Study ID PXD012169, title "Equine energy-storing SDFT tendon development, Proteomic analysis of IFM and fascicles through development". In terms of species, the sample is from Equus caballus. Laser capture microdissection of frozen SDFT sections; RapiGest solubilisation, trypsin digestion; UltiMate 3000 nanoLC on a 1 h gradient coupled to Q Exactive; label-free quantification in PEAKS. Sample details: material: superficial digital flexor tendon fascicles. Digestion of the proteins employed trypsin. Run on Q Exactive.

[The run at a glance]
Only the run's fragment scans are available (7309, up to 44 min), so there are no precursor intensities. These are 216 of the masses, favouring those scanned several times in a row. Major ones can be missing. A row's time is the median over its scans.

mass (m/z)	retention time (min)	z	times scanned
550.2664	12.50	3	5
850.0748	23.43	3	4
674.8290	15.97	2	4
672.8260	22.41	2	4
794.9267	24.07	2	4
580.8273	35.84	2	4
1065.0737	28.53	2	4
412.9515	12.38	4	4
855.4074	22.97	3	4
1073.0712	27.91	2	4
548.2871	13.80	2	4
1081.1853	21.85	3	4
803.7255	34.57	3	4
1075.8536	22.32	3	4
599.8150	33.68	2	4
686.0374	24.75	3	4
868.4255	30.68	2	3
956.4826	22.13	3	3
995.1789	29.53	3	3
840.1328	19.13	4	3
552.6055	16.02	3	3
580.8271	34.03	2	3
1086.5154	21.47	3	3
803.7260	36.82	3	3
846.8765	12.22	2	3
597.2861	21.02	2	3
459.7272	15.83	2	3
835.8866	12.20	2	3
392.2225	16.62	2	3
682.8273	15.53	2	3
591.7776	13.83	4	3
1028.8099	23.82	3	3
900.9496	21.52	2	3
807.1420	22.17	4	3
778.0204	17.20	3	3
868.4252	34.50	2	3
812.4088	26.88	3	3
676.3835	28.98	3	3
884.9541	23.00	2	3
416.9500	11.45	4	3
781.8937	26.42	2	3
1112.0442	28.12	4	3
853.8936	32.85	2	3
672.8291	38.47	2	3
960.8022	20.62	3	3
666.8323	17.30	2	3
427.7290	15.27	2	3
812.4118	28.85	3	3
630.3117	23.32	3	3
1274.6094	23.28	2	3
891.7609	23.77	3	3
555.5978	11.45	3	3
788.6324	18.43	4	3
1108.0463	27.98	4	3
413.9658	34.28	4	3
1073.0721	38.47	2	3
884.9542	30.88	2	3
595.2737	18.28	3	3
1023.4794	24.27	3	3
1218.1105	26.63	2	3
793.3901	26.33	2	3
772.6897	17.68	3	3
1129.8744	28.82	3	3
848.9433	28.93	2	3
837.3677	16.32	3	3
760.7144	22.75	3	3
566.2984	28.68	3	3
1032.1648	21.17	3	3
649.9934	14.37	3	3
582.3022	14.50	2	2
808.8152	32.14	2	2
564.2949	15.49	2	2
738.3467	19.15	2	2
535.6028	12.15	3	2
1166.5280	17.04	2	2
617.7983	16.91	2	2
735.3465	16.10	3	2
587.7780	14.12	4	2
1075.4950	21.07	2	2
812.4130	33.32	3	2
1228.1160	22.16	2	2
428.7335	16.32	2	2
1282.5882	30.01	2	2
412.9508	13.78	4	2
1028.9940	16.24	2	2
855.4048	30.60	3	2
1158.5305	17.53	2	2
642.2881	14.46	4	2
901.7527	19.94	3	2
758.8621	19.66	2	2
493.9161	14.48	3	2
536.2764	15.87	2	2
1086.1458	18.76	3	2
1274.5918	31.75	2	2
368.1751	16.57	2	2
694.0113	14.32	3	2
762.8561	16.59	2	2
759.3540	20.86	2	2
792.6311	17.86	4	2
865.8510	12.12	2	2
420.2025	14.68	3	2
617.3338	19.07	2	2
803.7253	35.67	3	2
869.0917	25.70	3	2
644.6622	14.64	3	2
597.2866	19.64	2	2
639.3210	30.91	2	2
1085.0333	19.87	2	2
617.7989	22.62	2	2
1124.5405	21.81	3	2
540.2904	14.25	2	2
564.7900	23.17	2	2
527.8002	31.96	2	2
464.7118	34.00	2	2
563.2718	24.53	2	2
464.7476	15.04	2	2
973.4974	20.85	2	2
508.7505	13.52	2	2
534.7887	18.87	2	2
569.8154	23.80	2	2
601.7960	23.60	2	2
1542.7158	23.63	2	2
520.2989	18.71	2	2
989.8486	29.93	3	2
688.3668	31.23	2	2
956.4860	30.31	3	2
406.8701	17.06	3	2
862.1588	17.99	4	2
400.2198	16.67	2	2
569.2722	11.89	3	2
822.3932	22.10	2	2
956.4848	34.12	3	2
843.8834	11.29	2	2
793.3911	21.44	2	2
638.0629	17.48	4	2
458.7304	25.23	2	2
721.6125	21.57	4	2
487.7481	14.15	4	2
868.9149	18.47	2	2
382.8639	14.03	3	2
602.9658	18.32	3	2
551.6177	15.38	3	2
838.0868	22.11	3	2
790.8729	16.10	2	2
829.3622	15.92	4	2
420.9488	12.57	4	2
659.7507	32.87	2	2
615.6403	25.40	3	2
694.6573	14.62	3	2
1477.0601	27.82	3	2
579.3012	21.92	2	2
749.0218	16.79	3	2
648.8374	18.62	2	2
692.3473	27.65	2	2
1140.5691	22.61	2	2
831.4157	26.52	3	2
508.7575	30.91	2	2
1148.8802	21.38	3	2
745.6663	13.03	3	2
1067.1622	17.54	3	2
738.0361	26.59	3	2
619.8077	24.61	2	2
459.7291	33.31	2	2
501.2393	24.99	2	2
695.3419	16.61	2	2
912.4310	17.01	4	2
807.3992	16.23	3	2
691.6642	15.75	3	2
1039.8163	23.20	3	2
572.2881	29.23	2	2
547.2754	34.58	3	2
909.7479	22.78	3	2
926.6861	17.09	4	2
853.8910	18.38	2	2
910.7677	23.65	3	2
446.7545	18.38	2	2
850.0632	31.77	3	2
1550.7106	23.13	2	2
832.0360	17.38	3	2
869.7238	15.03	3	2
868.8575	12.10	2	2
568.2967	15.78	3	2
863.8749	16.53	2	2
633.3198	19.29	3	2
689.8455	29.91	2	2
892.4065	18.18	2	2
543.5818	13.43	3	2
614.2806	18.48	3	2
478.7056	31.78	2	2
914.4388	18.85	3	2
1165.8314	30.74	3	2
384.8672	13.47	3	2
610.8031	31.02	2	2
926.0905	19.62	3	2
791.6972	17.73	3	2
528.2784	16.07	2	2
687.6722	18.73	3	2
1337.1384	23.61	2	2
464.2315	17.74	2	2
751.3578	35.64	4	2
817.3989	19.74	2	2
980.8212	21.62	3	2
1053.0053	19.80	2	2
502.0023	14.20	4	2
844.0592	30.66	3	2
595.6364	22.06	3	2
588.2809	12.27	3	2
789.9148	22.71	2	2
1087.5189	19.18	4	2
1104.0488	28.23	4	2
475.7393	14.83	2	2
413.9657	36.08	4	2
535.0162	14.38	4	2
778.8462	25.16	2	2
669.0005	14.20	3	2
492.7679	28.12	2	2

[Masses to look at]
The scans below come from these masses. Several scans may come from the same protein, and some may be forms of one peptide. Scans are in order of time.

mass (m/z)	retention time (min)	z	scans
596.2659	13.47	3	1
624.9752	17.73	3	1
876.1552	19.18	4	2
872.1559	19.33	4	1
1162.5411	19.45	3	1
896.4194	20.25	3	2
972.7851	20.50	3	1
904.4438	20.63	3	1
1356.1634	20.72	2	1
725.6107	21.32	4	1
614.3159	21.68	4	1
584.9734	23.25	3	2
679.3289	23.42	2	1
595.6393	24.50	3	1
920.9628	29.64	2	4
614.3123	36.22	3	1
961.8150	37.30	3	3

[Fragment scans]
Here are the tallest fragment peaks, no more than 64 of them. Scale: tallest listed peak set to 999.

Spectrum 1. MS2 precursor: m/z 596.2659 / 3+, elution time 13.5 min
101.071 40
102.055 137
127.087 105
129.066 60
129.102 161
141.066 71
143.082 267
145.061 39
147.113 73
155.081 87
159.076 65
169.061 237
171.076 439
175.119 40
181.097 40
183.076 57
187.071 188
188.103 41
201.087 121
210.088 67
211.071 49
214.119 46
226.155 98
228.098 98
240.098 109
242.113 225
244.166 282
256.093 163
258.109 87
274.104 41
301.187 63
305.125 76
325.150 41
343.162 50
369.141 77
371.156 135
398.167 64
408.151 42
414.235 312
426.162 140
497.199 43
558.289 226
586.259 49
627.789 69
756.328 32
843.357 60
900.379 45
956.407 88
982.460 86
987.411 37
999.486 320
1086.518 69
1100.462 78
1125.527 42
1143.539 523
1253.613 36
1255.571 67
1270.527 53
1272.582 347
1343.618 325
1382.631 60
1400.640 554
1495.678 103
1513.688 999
Annotated peaks: 147.113 y1 +K, 244.166 y2 +P, 301.187 y3 +G, 414.235 y4 +P[+15.9949], 558.289 y6 +GS, 999.486 y10, 1086.518 y11 +S, 1143.539 y12 +G, 1272.582 y13 +E, 1343.618 y14 +A, 1400.640 y15 +G, 1513.688 y16 +P[+15.9949], 187.071 b2 +EG, 274.104 b3 +S, 129.102 y1-H2O, 226.155 y2-H2O, 982.460 y10-NH3, 1125.527 y12-H2O, 627.789 y13-H2O 2+, 1382.631 y15-H2O, 1495.678 y16-H2O, 169.061 b2-H2O, 256.093 b3-H2O, 369.141 b4-H2O, 426.162 b5-H2O, 497.199 b6-H2O, 102.055 a1, 159.076 a2, 101.071 int. GA-CO, 127.087 int. GP-CO, 129.066 int. GA, 143.082 int. P[+15.9949]G-CO, 145.061 int. GS, 155.081 int. GP, 171.076 int. P[+15.9949]G, 183.076 int. SP[+15.9949]-H2O, 201.087 int. SP[+15.9949], 240.098 int. GSP[+15.9949]-H2O, 242.113 int. P[+15.9949]GA, 258.109 int. GSP[+15.9949], 371.156 int. P[+15.9949]GAE, 586.259 int. P[+15.9949]GRDGS
Sequence: EGSP[+15.9949]GAEGSP[+15.9949]GRDGSP[+15.9949]GPK
ID confidence: 75%
Other contenders: nothing close

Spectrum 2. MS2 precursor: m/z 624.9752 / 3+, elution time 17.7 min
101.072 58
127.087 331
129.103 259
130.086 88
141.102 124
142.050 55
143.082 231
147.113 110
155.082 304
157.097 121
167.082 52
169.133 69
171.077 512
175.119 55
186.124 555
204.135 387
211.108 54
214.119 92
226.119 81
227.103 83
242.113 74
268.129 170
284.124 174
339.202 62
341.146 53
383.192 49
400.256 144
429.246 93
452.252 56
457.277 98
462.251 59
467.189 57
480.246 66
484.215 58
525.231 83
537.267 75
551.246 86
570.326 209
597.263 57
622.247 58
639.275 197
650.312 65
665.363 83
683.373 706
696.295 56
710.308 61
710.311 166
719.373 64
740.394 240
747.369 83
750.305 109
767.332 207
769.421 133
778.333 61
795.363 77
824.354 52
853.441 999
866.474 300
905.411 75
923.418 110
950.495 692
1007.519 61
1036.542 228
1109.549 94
Annotated peaks: 147.113 y1 +K, 204.135 y2 +G, 400.256 y4 +PV, 457.277 y5 +G, 570.326 y6 +P[+15.9949], 683.373 y7 +P[+15.9949], 740.394 y8 +G, 853.441 y9 +P[+15.9949], 950.495 y10 +P, 1007.519 y11 +G, 157.097 b2 +VG, 383.192 b4 +P[+15.9949]P[+15.9949], 537.267 b6 +GP, 795.363 b9 +SGN, 923.418 b11 +AG, 130.086 y1-NH3, 186.124 y2-H2O, 778.333 b9-NH3, 905.411 b11-H2O, 129.103 a2, 127.087 int. GP-CO, 143.082 int. GP[+15.9949]-CO, 155.082 int. GP, 171.077 int. GP[+15.9949], 211.108 int. PP[+15.9949], 226.119 int. AGP, 227.103 int. P[+15.9949]P[+15.9949], 242.113 int. GPS, 268.129 int. P[+15.9949]GP, 284.124 int. GP[+15.9949]P[+15.9949], 341.146 int. GP[+15.9949]P[+15.9949]G, 480.246 int. P[+15.9949]P[+15.9949]GPV, 484.215 int. PSGNAG, 525.231 int. P[+15.9949]P[+15.9949]GPSG, 551.246 int. PP[+15.9949]GP[+15.9949]P[+15.9949]G
Sequence: VGP[+15.9949]P[+15.9949]GPSGNAGPP[+15.9949]GP[+15.9949]P[+15.9949]GPVGK
ID confidence: 45%
Other contenders: VGPP[+15.9949]GP[+15.9949]SGNAGPP[+15.9949]GP[+15.9949]P[+15.9949]GPVGK (25%)

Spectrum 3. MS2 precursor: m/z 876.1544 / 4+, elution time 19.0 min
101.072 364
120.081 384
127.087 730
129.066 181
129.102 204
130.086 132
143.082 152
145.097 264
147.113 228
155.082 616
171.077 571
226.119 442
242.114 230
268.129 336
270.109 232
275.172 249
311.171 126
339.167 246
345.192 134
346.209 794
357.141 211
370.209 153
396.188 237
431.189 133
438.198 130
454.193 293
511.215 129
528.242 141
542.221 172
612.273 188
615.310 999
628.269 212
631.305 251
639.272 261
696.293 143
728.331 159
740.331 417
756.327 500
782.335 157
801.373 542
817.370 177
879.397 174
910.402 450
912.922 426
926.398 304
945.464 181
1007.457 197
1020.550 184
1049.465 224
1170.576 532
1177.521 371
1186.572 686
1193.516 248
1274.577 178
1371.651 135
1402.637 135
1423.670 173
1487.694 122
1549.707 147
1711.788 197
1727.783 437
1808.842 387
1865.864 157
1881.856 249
Annotated peaks: 147.113 y1 +K, 275.172 y3 +GA, 346.209 y4 +A, 631.305 y7 +P[+15.9949]GD, 817.370 y9 +GE, 945.464 y10 +K, 1186.572 y13 +P[+15.9949]GA, 1371.651 y15 +GQ, 1727.783 y19, 912.922 y20 2+ +P, 1881.856 y21 +G, 129.066 b2 +GA, 242.114 b3 +P[+15.9949], 756.327 b8, 910.402 b10 +PG, 1007.457 b11 +P, 1177.521 b13 +P[+15.9949]G, 1274.577 b14 +P, 1402.637 b16 +AG, 1549.707 b17 +F, 129.102 y1-H2O, 130.086 y1-NH3, 879.397 b20-NH3 2+, 101.072 a2, 728.331 a8, 127.087 int. PG-CO, 143.082 int. P[+15.9949]G-CO, 155.082 int. PG, 171.077 int. P[+15.9949]G, 226.119 int. GPA, 268.129 int. GPP[+15.9949], 339.167 int. P[+15.9949]GPA, 357.141 int. AP[+15.9949]GD, 370.209 int. P[+15.9949]GAK, 396.188 int. P[+15.9949]GPAG, 454.193 int. PP[+15.9949]GAD, 511.215 int. PP[+15.9949]GADG, 542.221 int. P[+15.9949]GADGQ, 628.269 int. P[+15.9949]GDRGE, 120.081 Imm-F
Sequence: GAP[+15.9949]GDRGEPGPP[+15.9949]GPAGFAGPP[+15.9949]GADGQP[+15.9949]GAKGEP[+15.9949]GDAGAK
ID confidence: 40%
Other contenders: GAPGDRGEP[+15.9949]GPP[+15.9949]GPAGFAGPP[+15.9949]GADGQP[+15.9949]GAKGEP[+15.9949]GDAGAK (25%)

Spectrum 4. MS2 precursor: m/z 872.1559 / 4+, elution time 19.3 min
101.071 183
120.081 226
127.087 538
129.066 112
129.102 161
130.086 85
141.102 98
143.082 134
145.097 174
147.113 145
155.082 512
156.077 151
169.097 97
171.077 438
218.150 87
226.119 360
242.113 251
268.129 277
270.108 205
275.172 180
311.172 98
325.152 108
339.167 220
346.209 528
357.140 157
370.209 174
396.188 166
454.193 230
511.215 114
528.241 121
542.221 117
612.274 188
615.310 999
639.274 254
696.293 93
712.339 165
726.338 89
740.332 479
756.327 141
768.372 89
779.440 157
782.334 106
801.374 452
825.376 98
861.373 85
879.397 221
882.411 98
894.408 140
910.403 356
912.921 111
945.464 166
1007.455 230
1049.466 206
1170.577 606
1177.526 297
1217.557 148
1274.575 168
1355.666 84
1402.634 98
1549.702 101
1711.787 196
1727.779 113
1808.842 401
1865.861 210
Annotated peaks: no assignments
Sequence: unassigned

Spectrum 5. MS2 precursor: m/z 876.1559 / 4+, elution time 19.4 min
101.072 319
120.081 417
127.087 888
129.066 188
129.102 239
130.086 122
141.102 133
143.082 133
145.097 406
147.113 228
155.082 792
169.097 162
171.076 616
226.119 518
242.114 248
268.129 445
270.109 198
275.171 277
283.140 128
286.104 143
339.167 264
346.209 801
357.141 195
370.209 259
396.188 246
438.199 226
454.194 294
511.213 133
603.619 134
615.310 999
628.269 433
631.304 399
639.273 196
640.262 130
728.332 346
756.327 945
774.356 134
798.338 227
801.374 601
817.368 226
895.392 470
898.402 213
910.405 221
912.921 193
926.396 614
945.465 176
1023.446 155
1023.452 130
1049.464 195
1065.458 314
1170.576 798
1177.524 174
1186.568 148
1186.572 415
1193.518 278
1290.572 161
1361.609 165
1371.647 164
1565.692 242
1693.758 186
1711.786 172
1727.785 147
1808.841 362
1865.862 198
Annotated peaks: 147.113 y1 +K, 275.171 y3 +GA, 346.209 y4 +A, 631.304 y7 +P[+15.9949]GD, 817.368 y9 +GE, 945.465 y10 +K, 1170.576 y13 +PGA, 1711.786 y19, 1808.841 y20 +P, 603.619 y20 3+, 1865.862 y21 +G, 129.066 b2 +GA, 242.114 b3 +P[+15.9949], 756.327 b8, 926.396 b10 +P[+15.9949]G, 1023.452 b11 +P, 1193.518 b13 +P[+15.9949]G, 1290.572 b14 +P, 1361.609 b15 +A, 1565.692 b17 +GF, 1693.758 b19 +AG, 129.102 y1-H2O, 130.086 y1-NH3, 1065.458 b24-NH3 2+, 101.072 a2, 728.332 a8, 898.402 a10, 127.087 int. GP-CO, 141.102 int. PA-CO, 143.082 int. P[+15.9949]G-CO, 155.082 int. GP, 169.097 int. PA, 171.076 int. P[+15.9949]G, 226.119 int. QP, 268.129 int. P[+15.9949]GP, 283.140 int. GQP, 286.104 int. P[+15.9949]GD, 339.167 int. P[+15.9949]GPA, 357.141 int. AP[+15.9949]GD, 396.188 int. P[+15.9949]GPAG, 438.199 int. P[+15.9949]GPP[+15.9949]G, 454.194 int. PP[+15.9949]GAD, 511.213 int. PP[+15.9949]GADG, 628.269 int. P[+15.9949]GDRGE, 120.081 Imm-F
Sequence: GAP[+15.9949]GDRGEP[+15.9949]GPP[+15.9949]GPAGFAGPP[+15.9949]GADGQPGAKGEP[+15.9949]GDAGAK
ID confidence: 30%
Other contenders: GAP[+15.9949]GDRGEP[+15.9949]GPP[+15.9949]GPAGFAGPPGADGQP[+15.9949]GAKGEP[+15.9949]GDAGAK (25%); GAP[+15.9949]GDRGEP[+15.9949]GPP[+15.9949]GPAGFAGPP[+15.9949]GADGQP[+15.9949]GAKGEPGDAGAK (5%)

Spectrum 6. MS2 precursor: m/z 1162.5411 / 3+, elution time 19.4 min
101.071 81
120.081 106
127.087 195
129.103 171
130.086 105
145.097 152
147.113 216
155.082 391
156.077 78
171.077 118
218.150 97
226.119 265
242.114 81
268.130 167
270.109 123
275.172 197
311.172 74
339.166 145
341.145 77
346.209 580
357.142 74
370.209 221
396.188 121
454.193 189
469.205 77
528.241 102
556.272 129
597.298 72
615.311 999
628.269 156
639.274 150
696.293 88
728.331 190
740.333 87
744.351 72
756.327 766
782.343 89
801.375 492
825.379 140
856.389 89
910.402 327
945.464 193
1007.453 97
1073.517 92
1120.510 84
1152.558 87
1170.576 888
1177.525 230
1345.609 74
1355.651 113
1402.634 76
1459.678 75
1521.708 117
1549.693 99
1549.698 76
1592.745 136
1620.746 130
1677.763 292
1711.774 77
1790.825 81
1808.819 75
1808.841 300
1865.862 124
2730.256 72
Annotated peaks: no assignments
Sequence: not identified

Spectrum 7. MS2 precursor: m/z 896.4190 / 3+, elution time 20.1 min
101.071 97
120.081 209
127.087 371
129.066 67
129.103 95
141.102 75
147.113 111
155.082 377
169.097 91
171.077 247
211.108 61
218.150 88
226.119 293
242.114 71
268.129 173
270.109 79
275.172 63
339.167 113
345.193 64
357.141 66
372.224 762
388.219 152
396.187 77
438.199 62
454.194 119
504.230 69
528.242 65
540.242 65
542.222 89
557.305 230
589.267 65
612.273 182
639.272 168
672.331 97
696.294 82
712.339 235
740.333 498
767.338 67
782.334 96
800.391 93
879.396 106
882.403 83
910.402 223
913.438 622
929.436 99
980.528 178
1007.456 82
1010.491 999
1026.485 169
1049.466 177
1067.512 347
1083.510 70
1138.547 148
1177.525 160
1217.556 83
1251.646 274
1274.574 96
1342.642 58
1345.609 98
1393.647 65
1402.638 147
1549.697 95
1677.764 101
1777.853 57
Annotated peaks: 147.113 y1 +K, 218.150 y2 +A, 275.172 y3 +G, 372.224 y4 +P, 557.305 y6 +GQ, 672.331 y7 +D, 800.391 y9 +GA, 913.438 y10 +P[+15.9949], 1010.491 y11 +P, 1067.512 y12 +G, 1138.547 y13 +A, 1342.642 y15 +GF, 1777.853 y20, 129.066 b2 +GA, 226.119 b3 +P, 740.333 b8, 910.402 b10 +P[+15.9949]G, 1007.456 b11 +P, 504.230 b11 2+, 1177.525 b13 +P[+15.9949]G, 589.267 b13 2+, 1274.574 b14 +P, 1345.609 b15 +A, 1402.638 b16 +G, 1549.697 b17 +F, 1677.764 b19 +AG, 129.103 y1-H2O, 879.396 b20-NH3 2+, 101.071 a2, 712.339 a8, 882.403 a10, 127.087 int. PG-CO, 141.102 int. AP-CO, 155.082 int. PG, 169.097 int. AP, 171.077 int. P[+15.9949]G, 211.108 int. PP[+15.9949], 242.114 int. P[+15.9949]GA, 268.129 int. P[+15.9949]GP, 270.109 int. PGD, 339.167 int. P[+15.9949]GPA, 357.141 int. GEP[+15.9949]G, 396.187 int. P[+15.9949]GPAG, 438.199 int. P[+15.9949]GPP[+15.9949]G, 454.194 int. PP[+15.9949]GAD, 542.222 int. P[+15.9949]GADGQ, 612.273 int. PGDRGE, 120.081 Imm-F
Sequence: GAPGDRGEP[+15.9949]GPP[+15.9949]GPAGFAGPP[+15.9949]GADGQPGAK
ID confidence: 75%
Other contenders: nothing close

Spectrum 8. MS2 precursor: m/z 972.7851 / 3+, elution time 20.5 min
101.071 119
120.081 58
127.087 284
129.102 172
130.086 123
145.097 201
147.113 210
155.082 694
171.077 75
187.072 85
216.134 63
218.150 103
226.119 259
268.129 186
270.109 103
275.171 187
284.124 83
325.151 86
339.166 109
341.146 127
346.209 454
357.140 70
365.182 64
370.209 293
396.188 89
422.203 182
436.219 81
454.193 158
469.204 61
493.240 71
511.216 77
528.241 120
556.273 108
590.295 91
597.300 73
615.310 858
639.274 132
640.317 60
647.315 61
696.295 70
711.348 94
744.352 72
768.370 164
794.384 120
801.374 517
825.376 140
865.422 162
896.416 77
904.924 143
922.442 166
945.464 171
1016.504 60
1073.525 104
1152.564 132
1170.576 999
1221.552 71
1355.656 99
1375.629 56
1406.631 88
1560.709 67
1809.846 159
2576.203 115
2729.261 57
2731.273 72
Annotated peaks: no assignments
Sequence: unidentified

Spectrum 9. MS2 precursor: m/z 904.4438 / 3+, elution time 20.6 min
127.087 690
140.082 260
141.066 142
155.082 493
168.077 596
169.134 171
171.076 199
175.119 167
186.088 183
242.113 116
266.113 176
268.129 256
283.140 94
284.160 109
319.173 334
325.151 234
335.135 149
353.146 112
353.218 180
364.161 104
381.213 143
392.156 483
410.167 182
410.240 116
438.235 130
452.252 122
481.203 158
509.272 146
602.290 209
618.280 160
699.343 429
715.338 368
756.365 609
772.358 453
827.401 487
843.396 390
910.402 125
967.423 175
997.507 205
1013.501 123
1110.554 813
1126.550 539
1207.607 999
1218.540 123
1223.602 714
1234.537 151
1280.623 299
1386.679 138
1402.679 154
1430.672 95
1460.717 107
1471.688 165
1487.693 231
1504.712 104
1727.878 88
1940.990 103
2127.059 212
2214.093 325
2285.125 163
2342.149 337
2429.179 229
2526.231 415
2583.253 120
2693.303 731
Annotated peaks: 175.119 y1 +R, 319.173 y3 +SG, 602.290 y6 +PGE, 699.343 y7 +P, 756.365 y8 +G, 827.401 y9 +A, 997.507 y11 +GL, 1110.554 y12 +P[+15.9949], 1207.607 y13 +P, 1727.878 y19, 1940.990 y21 +RG, 2127.059 y23 +GE, 2214.093 y24 +S, 2285.125 y25 +A, 2342.149 y26 +G, 2429.179 y27 +S, 2526.231 y28 +P, 2583.253 y29 +G, 186.088 b2 +QG, 283.140 b3 +P, 1504.712 b17, 168.077 b2-H2O, 266.113 b3-NH3, 353.146 b4-NH3, 410.167 b5-NH3, 481.203 b6-NH3, 910.402 b10-NH3, 967.423 b11-NH3, 1234.537 b14-NH3, 1430.672 b16-NH3, 1487.693 b17-NH3, 127.087 int. GP-CO, 155.082 int. GP, 171.076 int. P[+15.9949]G, 242.113 int. GPS, 268.129 int. GPP[+15.9949], 284.160 int. P[+15.9949]GL, 325.151 int. GPP[+15.9949]G, 381.213 int. PP[+15.9949]GL, 452.252 int. PP[+15.9949]GLA, 509.272 int. PP[+15.9949]GLAG
Sequence: QGPSGASGERGPP[+15.9949]GPVGPP[+15.9949]GLAGPPGESGR
ID confidence: 35%
Other contenders: QGPSGASGERGPP[+15.9949]GPVGPPGLAGPP[+15.9949]GESGR (15%); QGPSGASGERGPPGPVGPP[+15.9949]GLAGPP[+15.9949]GESGR (5%)

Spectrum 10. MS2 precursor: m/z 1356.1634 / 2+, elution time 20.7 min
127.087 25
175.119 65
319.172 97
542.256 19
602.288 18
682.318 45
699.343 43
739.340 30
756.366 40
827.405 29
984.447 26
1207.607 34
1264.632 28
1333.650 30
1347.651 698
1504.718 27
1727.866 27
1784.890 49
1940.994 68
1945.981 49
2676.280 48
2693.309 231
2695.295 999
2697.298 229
Annotated peaks: 175.119 y1 +R, 319.172 y3 +SG, 602.288 y6 +PGE, 699.343 y7 +P, 756.366 y8 +G, 827.405 y9 +A, 1207.607 y13, 1264.632 y14 +G, 1727.866 y19, 1784.890 y20 +G, 1940.994 y21 +R, 984.447 b11, 1504.718 b17, 682.318 y7-NH3, 739.340 y8-NH3, 1347.651 prec-NH3 2+
Sequence: QGPSGASGERGPP[+15.9949]GPVGPP[+15.9949]GLAGPPGESGR
ID confidence: 35%
Other contenders: nothing close

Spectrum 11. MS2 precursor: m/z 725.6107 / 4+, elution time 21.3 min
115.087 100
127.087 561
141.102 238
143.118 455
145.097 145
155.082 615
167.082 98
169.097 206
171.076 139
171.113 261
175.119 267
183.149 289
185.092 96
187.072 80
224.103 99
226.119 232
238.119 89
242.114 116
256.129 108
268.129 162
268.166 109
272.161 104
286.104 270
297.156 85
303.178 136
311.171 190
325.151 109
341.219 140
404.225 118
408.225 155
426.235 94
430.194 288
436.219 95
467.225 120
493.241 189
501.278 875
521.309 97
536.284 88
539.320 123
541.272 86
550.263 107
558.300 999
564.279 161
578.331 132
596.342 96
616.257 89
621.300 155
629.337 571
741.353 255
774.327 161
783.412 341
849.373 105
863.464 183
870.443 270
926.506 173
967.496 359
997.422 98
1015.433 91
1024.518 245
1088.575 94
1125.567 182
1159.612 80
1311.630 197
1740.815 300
Annotated peaks: no assignments
Sequence: no confident match

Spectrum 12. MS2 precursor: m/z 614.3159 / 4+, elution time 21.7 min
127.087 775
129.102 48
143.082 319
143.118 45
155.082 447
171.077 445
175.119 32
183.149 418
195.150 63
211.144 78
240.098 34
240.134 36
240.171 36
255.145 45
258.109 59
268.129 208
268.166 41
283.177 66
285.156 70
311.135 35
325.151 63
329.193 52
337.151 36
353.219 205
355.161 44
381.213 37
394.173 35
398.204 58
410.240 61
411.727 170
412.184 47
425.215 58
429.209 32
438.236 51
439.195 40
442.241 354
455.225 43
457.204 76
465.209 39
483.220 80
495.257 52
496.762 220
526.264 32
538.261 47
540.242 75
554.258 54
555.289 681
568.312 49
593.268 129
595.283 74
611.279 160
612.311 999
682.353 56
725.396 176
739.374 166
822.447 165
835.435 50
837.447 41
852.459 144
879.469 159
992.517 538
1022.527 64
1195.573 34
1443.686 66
Annotated peaks: 175.119 y1 +R, 329.193 y3 +GP, 442.241 y4 +P[+15.9949], 555.289 y5 +P[+15.9949], 612.311 y6 +G, 725.396 y7 +I, 822.447 y8 +P, 411.727 y8 2+, 879.469 y9 +G, 992.517 y10 +P[+15.9949], 496.762 y10 2+, 155.082 b2 +GP, 268.129 b3 +P[+15.9949], 325.151 b4 +G, 412.184 b5 +S, 483.220 b6 +A, 540.242 b7 +G, 611.279 b8 +A, 255.145 y2-NH3, 425.215 y4-NH3, 538.261 y5-NH3, 595.283 y6-NH3, 394.173 b5-H2O, 465.209 b6-H2O, 593.268 b8-H2O, 127.087 a2, 240.134 a3, 455.225 a6, 143.082 int. P[+15.9949]G-CO, 171.077 int. P[+15.9949]G, 183.149 int. PI-CO, 211.144 int. PI, 240.098 int. P[+15.9949]GS-H2O, 258.109 int. P[+15.9949]GS, 268.166 int. GPI, 283.177 int. PGK, 285.156 int. GLN, 355.161 int. PP[+15.9949]GS, 381.213 int. LP[+15.9949]GP, 398.204 int. PGKD, 438.236 int. P[+15.9949]GPIG, 457.204 int. P[+15.9949]GSAGA, 568.312 int. PGKDGL
Sequence: GPP[+15.9949]GSAGAPGKDGLNGLP[+15.9949]GPIGP[+15.9949]P[+15.9949]GPR
ID confidence: 65%
Other contenders: nothing close

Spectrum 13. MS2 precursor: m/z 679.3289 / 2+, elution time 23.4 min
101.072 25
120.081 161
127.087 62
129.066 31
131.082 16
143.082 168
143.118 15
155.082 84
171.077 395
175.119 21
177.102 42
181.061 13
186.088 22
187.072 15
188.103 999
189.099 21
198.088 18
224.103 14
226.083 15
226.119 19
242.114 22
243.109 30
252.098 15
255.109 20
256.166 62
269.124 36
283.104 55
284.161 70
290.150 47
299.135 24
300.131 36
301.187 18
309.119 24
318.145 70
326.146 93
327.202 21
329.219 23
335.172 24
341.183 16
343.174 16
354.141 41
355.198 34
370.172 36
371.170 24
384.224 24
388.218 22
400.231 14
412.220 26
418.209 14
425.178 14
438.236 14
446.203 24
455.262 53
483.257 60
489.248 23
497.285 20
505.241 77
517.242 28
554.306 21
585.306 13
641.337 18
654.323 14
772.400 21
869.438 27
Annotated peaks: no assignments
Sequence: no peptide assigned

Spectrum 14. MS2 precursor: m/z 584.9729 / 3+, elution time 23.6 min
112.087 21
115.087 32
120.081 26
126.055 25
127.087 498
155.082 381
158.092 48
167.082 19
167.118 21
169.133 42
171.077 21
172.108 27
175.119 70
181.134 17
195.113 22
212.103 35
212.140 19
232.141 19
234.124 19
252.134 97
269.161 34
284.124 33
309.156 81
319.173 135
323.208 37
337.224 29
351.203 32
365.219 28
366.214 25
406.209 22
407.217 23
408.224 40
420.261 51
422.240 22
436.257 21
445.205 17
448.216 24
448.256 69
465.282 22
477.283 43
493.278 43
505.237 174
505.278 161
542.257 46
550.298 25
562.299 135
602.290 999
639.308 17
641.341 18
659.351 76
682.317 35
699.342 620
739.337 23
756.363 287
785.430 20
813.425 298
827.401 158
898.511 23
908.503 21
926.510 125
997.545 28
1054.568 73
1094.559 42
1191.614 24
Annotated peaks: 175.119 y1 +R, 232.141 y2 +G, 319.173 y3 +S, 448.216 y4 +E, 505.237 y5 +G, 602.290 y6 +P, 699.342 y7 +P, 756.363 y8 +G, 827.401 y9 +A, 1094.559 y12 +PGL, 1191.614 y13 +P, 155.082 b2 +GP, 252.134 b3 +P, 309.156 b4 +G, 406.209 b5 +P, 505.278 b6 +V, 562.299 b7 +G, 659.351 b8 +P, 813.425 b10 +PG, 926.510 b11 +L, 997.545 b12 +A, 1054.568 b13 +G, 158.092 y1-NH3, 682.317 y7-NH3, 739.337 y8-NH3, 234.124 b3-H2O, 641.341 b8-H2O, 908.503 b11-H2O, 127.087 a2, 477.283 a6, 785.430 a10, 898.511 a11, 167.118 int. PP-CO, 195.113 int. PP, 284.124 int. PGE, 351.203 int. PGPV, 365.219 int. PPGL, 408.224 int. PGPVG, 436.257 int. PPGLA, 448.256 int. PPGPV, 493.278 int. PPGLAG, 112.087 Imm-R-NH3
Sequence: GPPGPVGPPGLAGPPGESGR
ID confidence: 98%
Other contenders: nothing close

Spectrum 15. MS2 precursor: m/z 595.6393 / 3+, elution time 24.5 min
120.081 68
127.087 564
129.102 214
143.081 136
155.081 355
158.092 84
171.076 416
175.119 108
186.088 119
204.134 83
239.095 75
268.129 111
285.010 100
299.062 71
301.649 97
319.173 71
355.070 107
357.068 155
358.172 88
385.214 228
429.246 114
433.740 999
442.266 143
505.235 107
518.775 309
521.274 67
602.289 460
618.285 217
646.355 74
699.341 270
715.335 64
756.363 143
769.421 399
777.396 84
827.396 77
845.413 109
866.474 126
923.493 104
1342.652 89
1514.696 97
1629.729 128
Compared with scan 14, this peptide measures about 32.00 Da heavier. Recurring here: that scan's b2, y1, y3, y5, y6, y7, y8 and y9. Shifted by that mass: that scan's b10 to 845.413.
Annotated peaks: 175.119 y1 +R, 319.173 y3 +SG, 505.235 y5 +GE, 602.289 y6 +P, 301.649 y6 2+, 699.341 y7 +P, 756.363 y8 +G, 827.396 y9 +A, 155.081 b2 +GP, 268.129 b3 +P[+15.9949], 521.274 b6 +GPV, 845.413 b10, 158.092 y1-NH3, 127.087 a2
Sequence: GPP[+15.9949]GPVGPP[+15.9949]GLAGPPGESGR
ID confidence: 65%
Other contenders: nothing close

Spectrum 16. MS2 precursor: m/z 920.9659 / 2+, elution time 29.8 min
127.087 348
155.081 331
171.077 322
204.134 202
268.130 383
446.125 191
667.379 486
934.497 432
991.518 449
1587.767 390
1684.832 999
Annotated peaks: 204.134 y2 +GK, 667.379 y7, 934.497 y10 +PP[+15.9949]G, 991.518 y11 +G, 1587.767 y18, 1684.832 y19 +P, 127.087 int. GP-CO, 155.081 int. GP, 171.077 int. P[+15.9949]G, 268.130 int. GPP[+15.9949]
Sequence: VGPP[+15.9949]GPSGNAGPP[+15.9949]GPP[+15.9949]GPVGK
ID confidence: 30%
Other contenders: nothing close

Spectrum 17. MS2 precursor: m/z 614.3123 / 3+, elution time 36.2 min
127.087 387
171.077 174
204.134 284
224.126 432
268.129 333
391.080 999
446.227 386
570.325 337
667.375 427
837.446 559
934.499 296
Annotated peaks: 204.134 y2 +GK, 570.325 y6, 667.375 y7 +P, 837.446 y9 +P[+15.9949]G, 934.499 y10 +P, 171.077 int. P[+15.9949]G, 268.129 int. GPP[+15.9949]
Sequence: VGPP[+15.9949]GPSGNAGPP[+15.9949]GPP[+15.9949]GPVGK
ID confidence: 30%
Other contenders: nothing close

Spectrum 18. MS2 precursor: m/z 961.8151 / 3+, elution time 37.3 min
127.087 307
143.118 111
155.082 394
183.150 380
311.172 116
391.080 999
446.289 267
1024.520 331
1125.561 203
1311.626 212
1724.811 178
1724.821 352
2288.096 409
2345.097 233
Annotated peaks: 1024.520 y12, 1125.561 y13 +T, 1311.626 y15 +GE, 1724.821 y19, 2288.096 y26, 2345.097 y27 +G, 311.172 b4-H2O, 143.118 a2, 127.087 int. GP-CO, 155.082 int. GP
Sequence: GLTGPIGPP[+15.9949]GPAGAP[+15.9949]GDKGETGPSGPAGPTGAR
ID confidence: 35%
Other contenders: nothing close

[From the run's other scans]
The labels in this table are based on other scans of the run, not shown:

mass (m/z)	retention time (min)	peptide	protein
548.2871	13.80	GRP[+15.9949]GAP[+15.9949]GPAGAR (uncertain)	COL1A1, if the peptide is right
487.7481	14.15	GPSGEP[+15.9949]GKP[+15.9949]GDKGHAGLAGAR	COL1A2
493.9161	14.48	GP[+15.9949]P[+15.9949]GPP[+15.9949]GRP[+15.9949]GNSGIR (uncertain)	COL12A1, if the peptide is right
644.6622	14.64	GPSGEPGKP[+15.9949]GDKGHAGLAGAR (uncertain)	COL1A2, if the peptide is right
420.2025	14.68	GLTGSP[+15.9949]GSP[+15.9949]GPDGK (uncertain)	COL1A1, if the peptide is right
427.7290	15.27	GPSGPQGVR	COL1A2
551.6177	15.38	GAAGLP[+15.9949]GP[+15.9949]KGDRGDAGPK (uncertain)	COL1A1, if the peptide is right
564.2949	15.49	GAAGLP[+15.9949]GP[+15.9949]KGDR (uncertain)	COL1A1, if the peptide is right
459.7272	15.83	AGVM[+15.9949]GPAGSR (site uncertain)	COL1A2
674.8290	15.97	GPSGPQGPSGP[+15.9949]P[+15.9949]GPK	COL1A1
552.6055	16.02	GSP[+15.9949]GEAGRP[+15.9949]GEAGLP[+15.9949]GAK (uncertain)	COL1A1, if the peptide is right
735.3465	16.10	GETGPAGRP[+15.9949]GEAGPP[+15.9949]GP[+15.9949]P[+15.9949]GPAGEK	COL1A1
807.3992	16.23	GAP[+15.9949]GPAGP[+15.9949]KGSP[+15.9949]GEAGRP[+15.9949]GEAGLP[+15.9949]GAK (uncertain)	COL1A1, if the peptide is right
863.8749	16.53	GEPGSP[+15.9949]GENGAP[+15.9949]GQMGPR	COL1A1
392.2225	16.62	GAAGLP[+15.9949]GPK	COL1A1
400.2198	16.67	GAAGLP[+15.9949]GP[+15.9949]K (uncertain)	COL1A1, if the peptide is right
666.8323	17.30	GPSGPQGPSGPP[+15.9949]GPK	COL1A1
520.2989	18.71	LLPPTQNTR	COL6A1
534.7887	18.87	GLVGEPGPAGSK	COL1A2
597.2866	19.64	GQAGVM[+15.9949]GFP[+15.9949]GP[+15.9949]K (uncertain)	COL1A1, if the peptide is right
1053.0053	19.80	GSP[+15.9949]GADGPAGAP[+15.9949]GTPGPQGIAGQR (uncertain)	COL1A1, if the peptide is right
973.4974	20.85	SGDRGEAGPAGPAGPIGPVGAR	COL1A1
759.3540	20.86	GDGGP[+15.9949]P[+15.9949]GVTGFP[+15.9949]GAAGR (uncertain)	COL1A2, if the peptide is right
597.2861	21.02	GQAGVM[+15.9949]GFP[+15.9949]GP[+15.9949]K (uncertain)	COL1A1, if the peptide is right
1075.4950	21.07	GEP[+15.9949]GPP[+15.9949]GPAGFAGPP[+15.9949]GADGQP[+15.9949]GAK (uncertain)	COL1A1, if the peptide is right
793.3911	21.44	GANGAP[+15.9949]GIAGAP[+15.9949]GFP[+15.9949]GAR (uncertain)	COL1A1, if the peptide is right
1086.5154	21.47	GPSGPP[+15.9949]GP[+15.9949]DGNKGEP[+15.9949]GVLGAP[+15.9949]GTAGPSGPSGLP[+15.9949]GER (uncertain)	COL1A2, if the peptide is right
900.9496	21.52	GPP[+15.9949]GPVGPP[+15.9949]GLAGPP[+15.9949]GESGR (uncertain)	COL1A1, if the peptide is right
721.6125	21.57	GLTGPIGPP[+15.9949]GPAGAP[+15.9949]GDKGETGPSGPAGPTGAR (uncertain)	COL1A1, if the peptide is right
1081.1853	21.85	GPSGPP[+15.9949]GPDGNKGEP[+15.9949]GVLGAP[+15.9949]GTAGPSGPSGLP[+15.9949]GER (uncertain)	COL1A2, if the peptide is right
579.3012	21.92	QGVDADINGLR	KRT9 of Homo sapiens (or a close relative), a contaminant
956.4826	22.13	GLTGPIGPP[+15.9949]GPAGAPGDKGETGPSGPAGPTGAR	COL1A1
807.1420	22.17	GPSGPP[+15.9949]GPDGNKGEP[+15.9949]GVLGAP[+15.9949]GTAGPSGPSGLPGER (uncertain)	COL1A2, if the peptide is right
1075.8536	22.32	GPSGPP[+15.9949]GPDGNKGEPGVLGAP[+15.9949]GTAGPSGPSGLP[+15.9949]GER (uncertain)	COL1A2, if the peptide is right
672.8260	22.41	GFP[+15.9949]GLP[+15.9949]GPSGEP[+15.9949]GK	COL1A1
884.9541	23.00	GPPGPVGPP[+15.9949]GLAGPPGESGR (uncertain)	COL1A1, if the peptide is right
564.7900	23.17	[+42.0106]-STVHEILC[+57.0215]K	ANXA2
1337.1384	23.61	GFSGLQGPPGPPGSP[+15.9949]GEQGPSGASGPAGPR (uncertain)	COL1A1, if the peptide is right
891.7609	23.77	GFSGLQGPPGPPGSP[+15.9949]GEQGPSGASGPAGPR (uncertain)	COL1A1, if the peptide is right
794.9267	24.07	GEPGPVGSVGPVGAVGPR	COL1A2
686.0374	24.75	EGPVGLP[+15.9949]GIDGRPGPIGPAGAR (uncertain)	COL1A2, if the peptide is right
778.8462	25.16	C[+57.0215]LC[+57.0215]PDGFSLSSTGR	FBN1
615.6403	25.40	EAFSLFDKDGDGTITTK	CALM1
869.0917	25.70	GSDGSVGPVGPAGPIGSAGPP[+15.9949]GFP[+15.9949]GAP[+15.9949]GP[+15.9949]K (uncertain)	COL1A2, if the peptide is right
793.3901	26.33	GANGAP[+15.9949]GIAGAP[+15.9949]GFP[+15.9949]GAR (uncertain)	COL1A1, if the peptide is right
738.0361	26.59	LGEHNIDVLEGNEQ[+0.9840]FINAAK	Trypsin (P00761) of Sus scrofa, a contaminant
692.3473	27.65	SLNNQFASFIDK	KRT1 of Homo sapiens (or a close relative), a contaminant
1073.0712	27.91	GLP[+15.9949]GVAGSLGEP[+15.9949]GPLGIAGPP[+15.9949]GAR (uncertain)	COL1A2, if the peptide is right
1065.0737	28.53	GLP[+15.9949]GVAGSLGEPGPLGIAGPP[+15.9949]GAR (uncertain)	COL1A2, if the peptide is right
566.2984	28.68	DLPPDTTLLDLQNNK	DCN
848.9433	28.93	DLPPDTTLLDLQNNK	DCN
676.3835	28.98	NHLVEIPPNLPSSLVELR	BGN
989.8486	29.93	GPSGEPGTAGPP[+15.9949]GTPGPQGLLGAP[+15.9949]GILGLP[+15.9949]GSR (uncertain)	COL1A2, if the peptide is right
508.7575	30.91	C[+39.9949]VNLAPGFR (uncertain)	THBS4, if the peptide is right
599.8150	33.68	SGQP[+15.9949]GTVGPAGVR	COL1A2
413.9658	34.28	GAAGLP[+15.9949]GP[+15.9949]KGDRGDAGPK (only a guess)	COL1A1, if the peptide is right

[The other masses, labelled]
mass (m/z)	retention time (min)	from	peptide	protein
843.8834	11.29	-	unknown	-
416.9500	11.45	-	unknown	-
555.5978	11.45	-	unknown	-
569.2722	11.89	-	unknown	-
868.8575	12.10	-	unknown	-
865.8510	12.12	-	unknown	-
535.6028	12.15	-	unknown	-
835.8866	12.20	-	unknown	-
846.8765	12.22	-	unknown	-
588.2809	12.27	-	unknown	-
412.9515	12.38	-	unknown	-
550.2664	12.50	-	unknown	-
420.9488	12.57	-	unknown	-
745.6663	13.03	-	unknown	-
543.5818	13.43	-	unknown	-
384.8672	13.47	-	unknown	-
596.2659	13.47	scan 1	EGSP[+15.9949]GAEGSP[+15.9949]GRDGSP[+15.9949]GPK (uncertain)	COL1A1, if the peptide is right
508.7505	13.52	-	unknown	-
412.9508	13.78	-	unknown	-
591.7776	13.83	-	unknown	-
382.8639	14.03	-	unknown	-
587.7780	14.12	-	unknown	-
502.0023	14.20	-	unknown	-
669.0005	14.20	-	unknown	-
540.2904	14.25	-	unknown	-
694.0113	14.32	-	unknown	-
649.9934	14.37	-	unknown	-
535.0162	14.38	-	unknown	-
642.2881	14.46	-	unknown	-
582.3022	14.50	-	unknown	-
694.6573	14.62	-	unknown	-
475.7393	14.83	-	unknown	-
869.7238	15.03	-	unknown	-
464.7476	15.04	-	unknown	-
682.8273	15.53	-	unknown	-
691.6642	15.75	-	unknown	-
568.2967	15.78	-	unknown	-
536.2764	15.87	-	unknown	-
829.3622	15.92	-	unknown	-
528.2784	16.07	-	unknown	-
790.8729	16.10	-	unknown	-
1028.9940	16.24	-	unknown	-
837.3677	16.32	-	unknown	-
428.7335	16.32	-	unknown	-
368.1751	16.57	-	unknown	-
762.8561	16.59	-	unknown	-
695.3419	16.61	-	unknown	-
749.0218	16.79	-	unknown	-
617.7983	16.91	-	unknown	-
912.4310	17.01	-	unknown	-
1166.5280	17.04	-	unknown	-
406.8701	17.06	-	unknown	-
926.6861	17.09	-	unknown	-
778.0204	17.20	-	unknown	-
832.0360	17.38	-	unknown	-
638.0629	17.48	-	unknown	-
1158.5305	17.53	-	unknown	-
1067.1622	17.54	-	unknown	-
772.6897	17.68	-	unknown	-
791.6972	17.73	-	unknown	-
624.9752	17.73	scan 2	VGP[+15.9949]P[+15.9949]GPSGNAGPP[+15.9949]GP[+15.9949]P[+15.9949]GPVGK (only a guess)	COL1A1, if the peptide is right
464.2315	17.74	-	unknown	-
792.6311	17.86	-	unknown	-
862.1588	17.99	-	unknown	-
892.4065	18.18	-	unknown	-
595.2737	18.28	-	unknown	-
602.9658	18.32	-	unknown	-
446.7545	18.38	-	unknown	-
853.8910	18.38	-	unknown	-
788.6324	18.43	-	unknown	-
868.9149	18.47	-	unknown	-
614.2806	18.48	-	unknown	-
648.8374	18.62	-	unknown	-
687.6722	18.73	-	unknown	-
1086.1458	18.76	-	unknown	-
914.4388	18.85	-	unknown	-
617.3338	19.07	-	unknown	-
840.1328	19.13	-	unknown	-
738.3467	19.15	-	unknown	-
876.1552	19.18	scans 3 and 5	GAP[+15.9949]GDRGEPGPP[+15.9949]GPAGFAGPP[+15.9949]GADGQP[+15.9949]GAKGEP[+15.9949]GDAGAK (only a guess)	COL1A1, if the peptide is right
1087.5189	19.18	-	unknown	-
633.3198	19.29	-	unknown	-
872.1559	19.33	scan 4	unknown	-
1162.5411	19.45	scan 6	unknown	-
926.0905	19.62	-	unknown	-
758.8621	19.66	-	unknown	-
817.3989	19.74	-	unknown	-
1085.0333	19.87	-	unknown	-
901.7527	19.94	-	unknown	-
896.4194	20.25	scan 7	GAPGDRGEP[+15.9949]GPP[+15.9949]GPAGFAGPP[+15.9949]GADGQPGAK (uncertain)	COL1A1, if the peptide is right
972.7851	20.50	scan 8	unknown	-
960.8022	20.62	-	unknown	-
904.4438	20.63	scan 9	QGPSGASGERGPP[+15.9949]GPVGPP[+15.9949]GLAGPPGESGR (only a guess)	COL1A1, if the peptide is right
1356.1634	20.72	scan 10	QGPSGASGERGPP[+15.9949]GPVGPP[+15.9949]GLAGPPGESGR (only a guess)	COL1A1, if the peptide is right
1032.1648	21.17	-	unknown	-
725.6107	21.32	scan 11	unknown	-
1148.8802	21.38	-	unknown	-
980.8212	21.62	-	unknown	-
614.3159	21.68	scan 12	GPP[+15.9949]GSAGAPGKDGLNGLP[+15.9949]GPIGP[+15.9949]P[+15.9949]GPR (uncertain)	COL1A1, if the peptide is right
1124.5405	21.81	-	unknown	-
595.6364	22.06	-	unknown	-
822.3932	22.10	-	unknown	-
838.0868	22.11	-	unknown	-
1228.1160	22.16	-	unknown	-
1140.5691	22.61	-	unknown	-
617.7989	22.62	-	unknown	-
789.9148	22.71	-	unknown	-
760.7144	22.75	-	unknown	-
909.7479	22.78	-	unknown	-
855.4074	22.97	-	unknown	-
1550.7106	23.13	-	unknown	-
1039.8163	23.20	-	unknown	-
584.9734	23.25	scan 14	GPPGPVGPPGLAGPPGESGR	COL1A1
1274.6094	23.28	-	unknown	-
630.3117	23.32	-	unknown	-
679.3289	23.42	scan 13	unknown	-
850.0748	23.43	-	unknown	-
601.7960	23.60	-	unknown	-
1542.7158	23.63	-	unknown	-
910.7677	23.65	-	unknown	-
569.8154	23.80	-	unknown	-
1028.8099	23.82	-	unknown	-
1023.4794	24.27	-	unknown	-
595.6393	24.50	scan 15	GPP[+15.9949]GPVGPP[+15.9949]GLAGPPGESGR (uncertain)	COL1A1, if the peptide is right
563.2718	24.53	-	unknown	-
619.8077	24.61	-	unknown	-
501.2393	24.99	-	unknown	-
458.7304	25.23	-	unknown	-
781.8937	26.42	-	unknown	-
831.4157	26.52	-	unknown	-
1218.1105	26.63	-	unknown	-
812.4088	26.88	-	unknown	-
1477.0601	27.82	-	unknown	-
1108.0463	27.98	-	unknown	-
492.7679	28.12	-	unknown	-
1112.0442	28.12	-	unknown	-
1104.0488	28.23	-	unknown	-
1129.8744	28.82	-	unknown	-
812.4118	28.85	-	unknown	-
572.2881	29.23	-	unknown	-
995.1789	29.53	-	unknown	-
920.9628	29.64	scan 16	VGPP[+15.9949]GPSGNAGPP[+15.9949]GPP[+15.9949]GPVGK (only a guess)	COL1A1, if the peptide is right
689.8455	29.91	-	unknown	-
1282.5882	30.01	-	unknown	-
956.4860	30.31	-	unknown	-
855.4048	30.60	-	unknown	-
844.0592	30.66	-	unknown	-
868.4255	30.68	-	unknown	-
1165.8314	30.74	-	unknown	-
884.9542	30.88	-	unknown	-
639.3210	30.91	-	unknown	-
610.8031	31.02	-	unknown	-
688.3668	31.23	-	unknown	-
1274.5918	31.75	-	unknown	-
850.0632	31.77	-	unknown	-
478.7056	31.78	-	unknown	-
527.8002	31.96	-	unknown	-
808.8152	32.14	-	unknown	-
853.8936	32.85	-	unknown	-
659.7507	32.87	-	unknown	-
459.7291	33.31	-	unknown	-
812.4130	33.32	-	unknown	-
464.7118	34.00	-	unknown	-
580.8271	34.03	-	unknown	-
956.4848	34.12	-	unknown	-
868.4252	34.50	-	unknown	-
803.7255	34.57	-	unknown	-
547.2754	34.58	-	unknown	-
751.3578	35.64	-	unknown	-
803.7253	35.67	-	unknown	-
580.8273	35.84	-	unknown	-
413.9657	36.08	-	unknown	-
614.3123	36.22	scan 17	VGPP[+15.9949]GPSGNAGPP[+15.9949]GPP[+15.9949]GPVGK (only a guess)	COL1A1, if the peptide is right
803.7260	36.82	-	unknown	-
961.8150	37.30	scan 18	GLTGPIGPP[+15.9949]GPAGAP[+15.9949]GDKGETGPSGPAGPTGAR (only a guess)	COL1A1, if the peptide is right
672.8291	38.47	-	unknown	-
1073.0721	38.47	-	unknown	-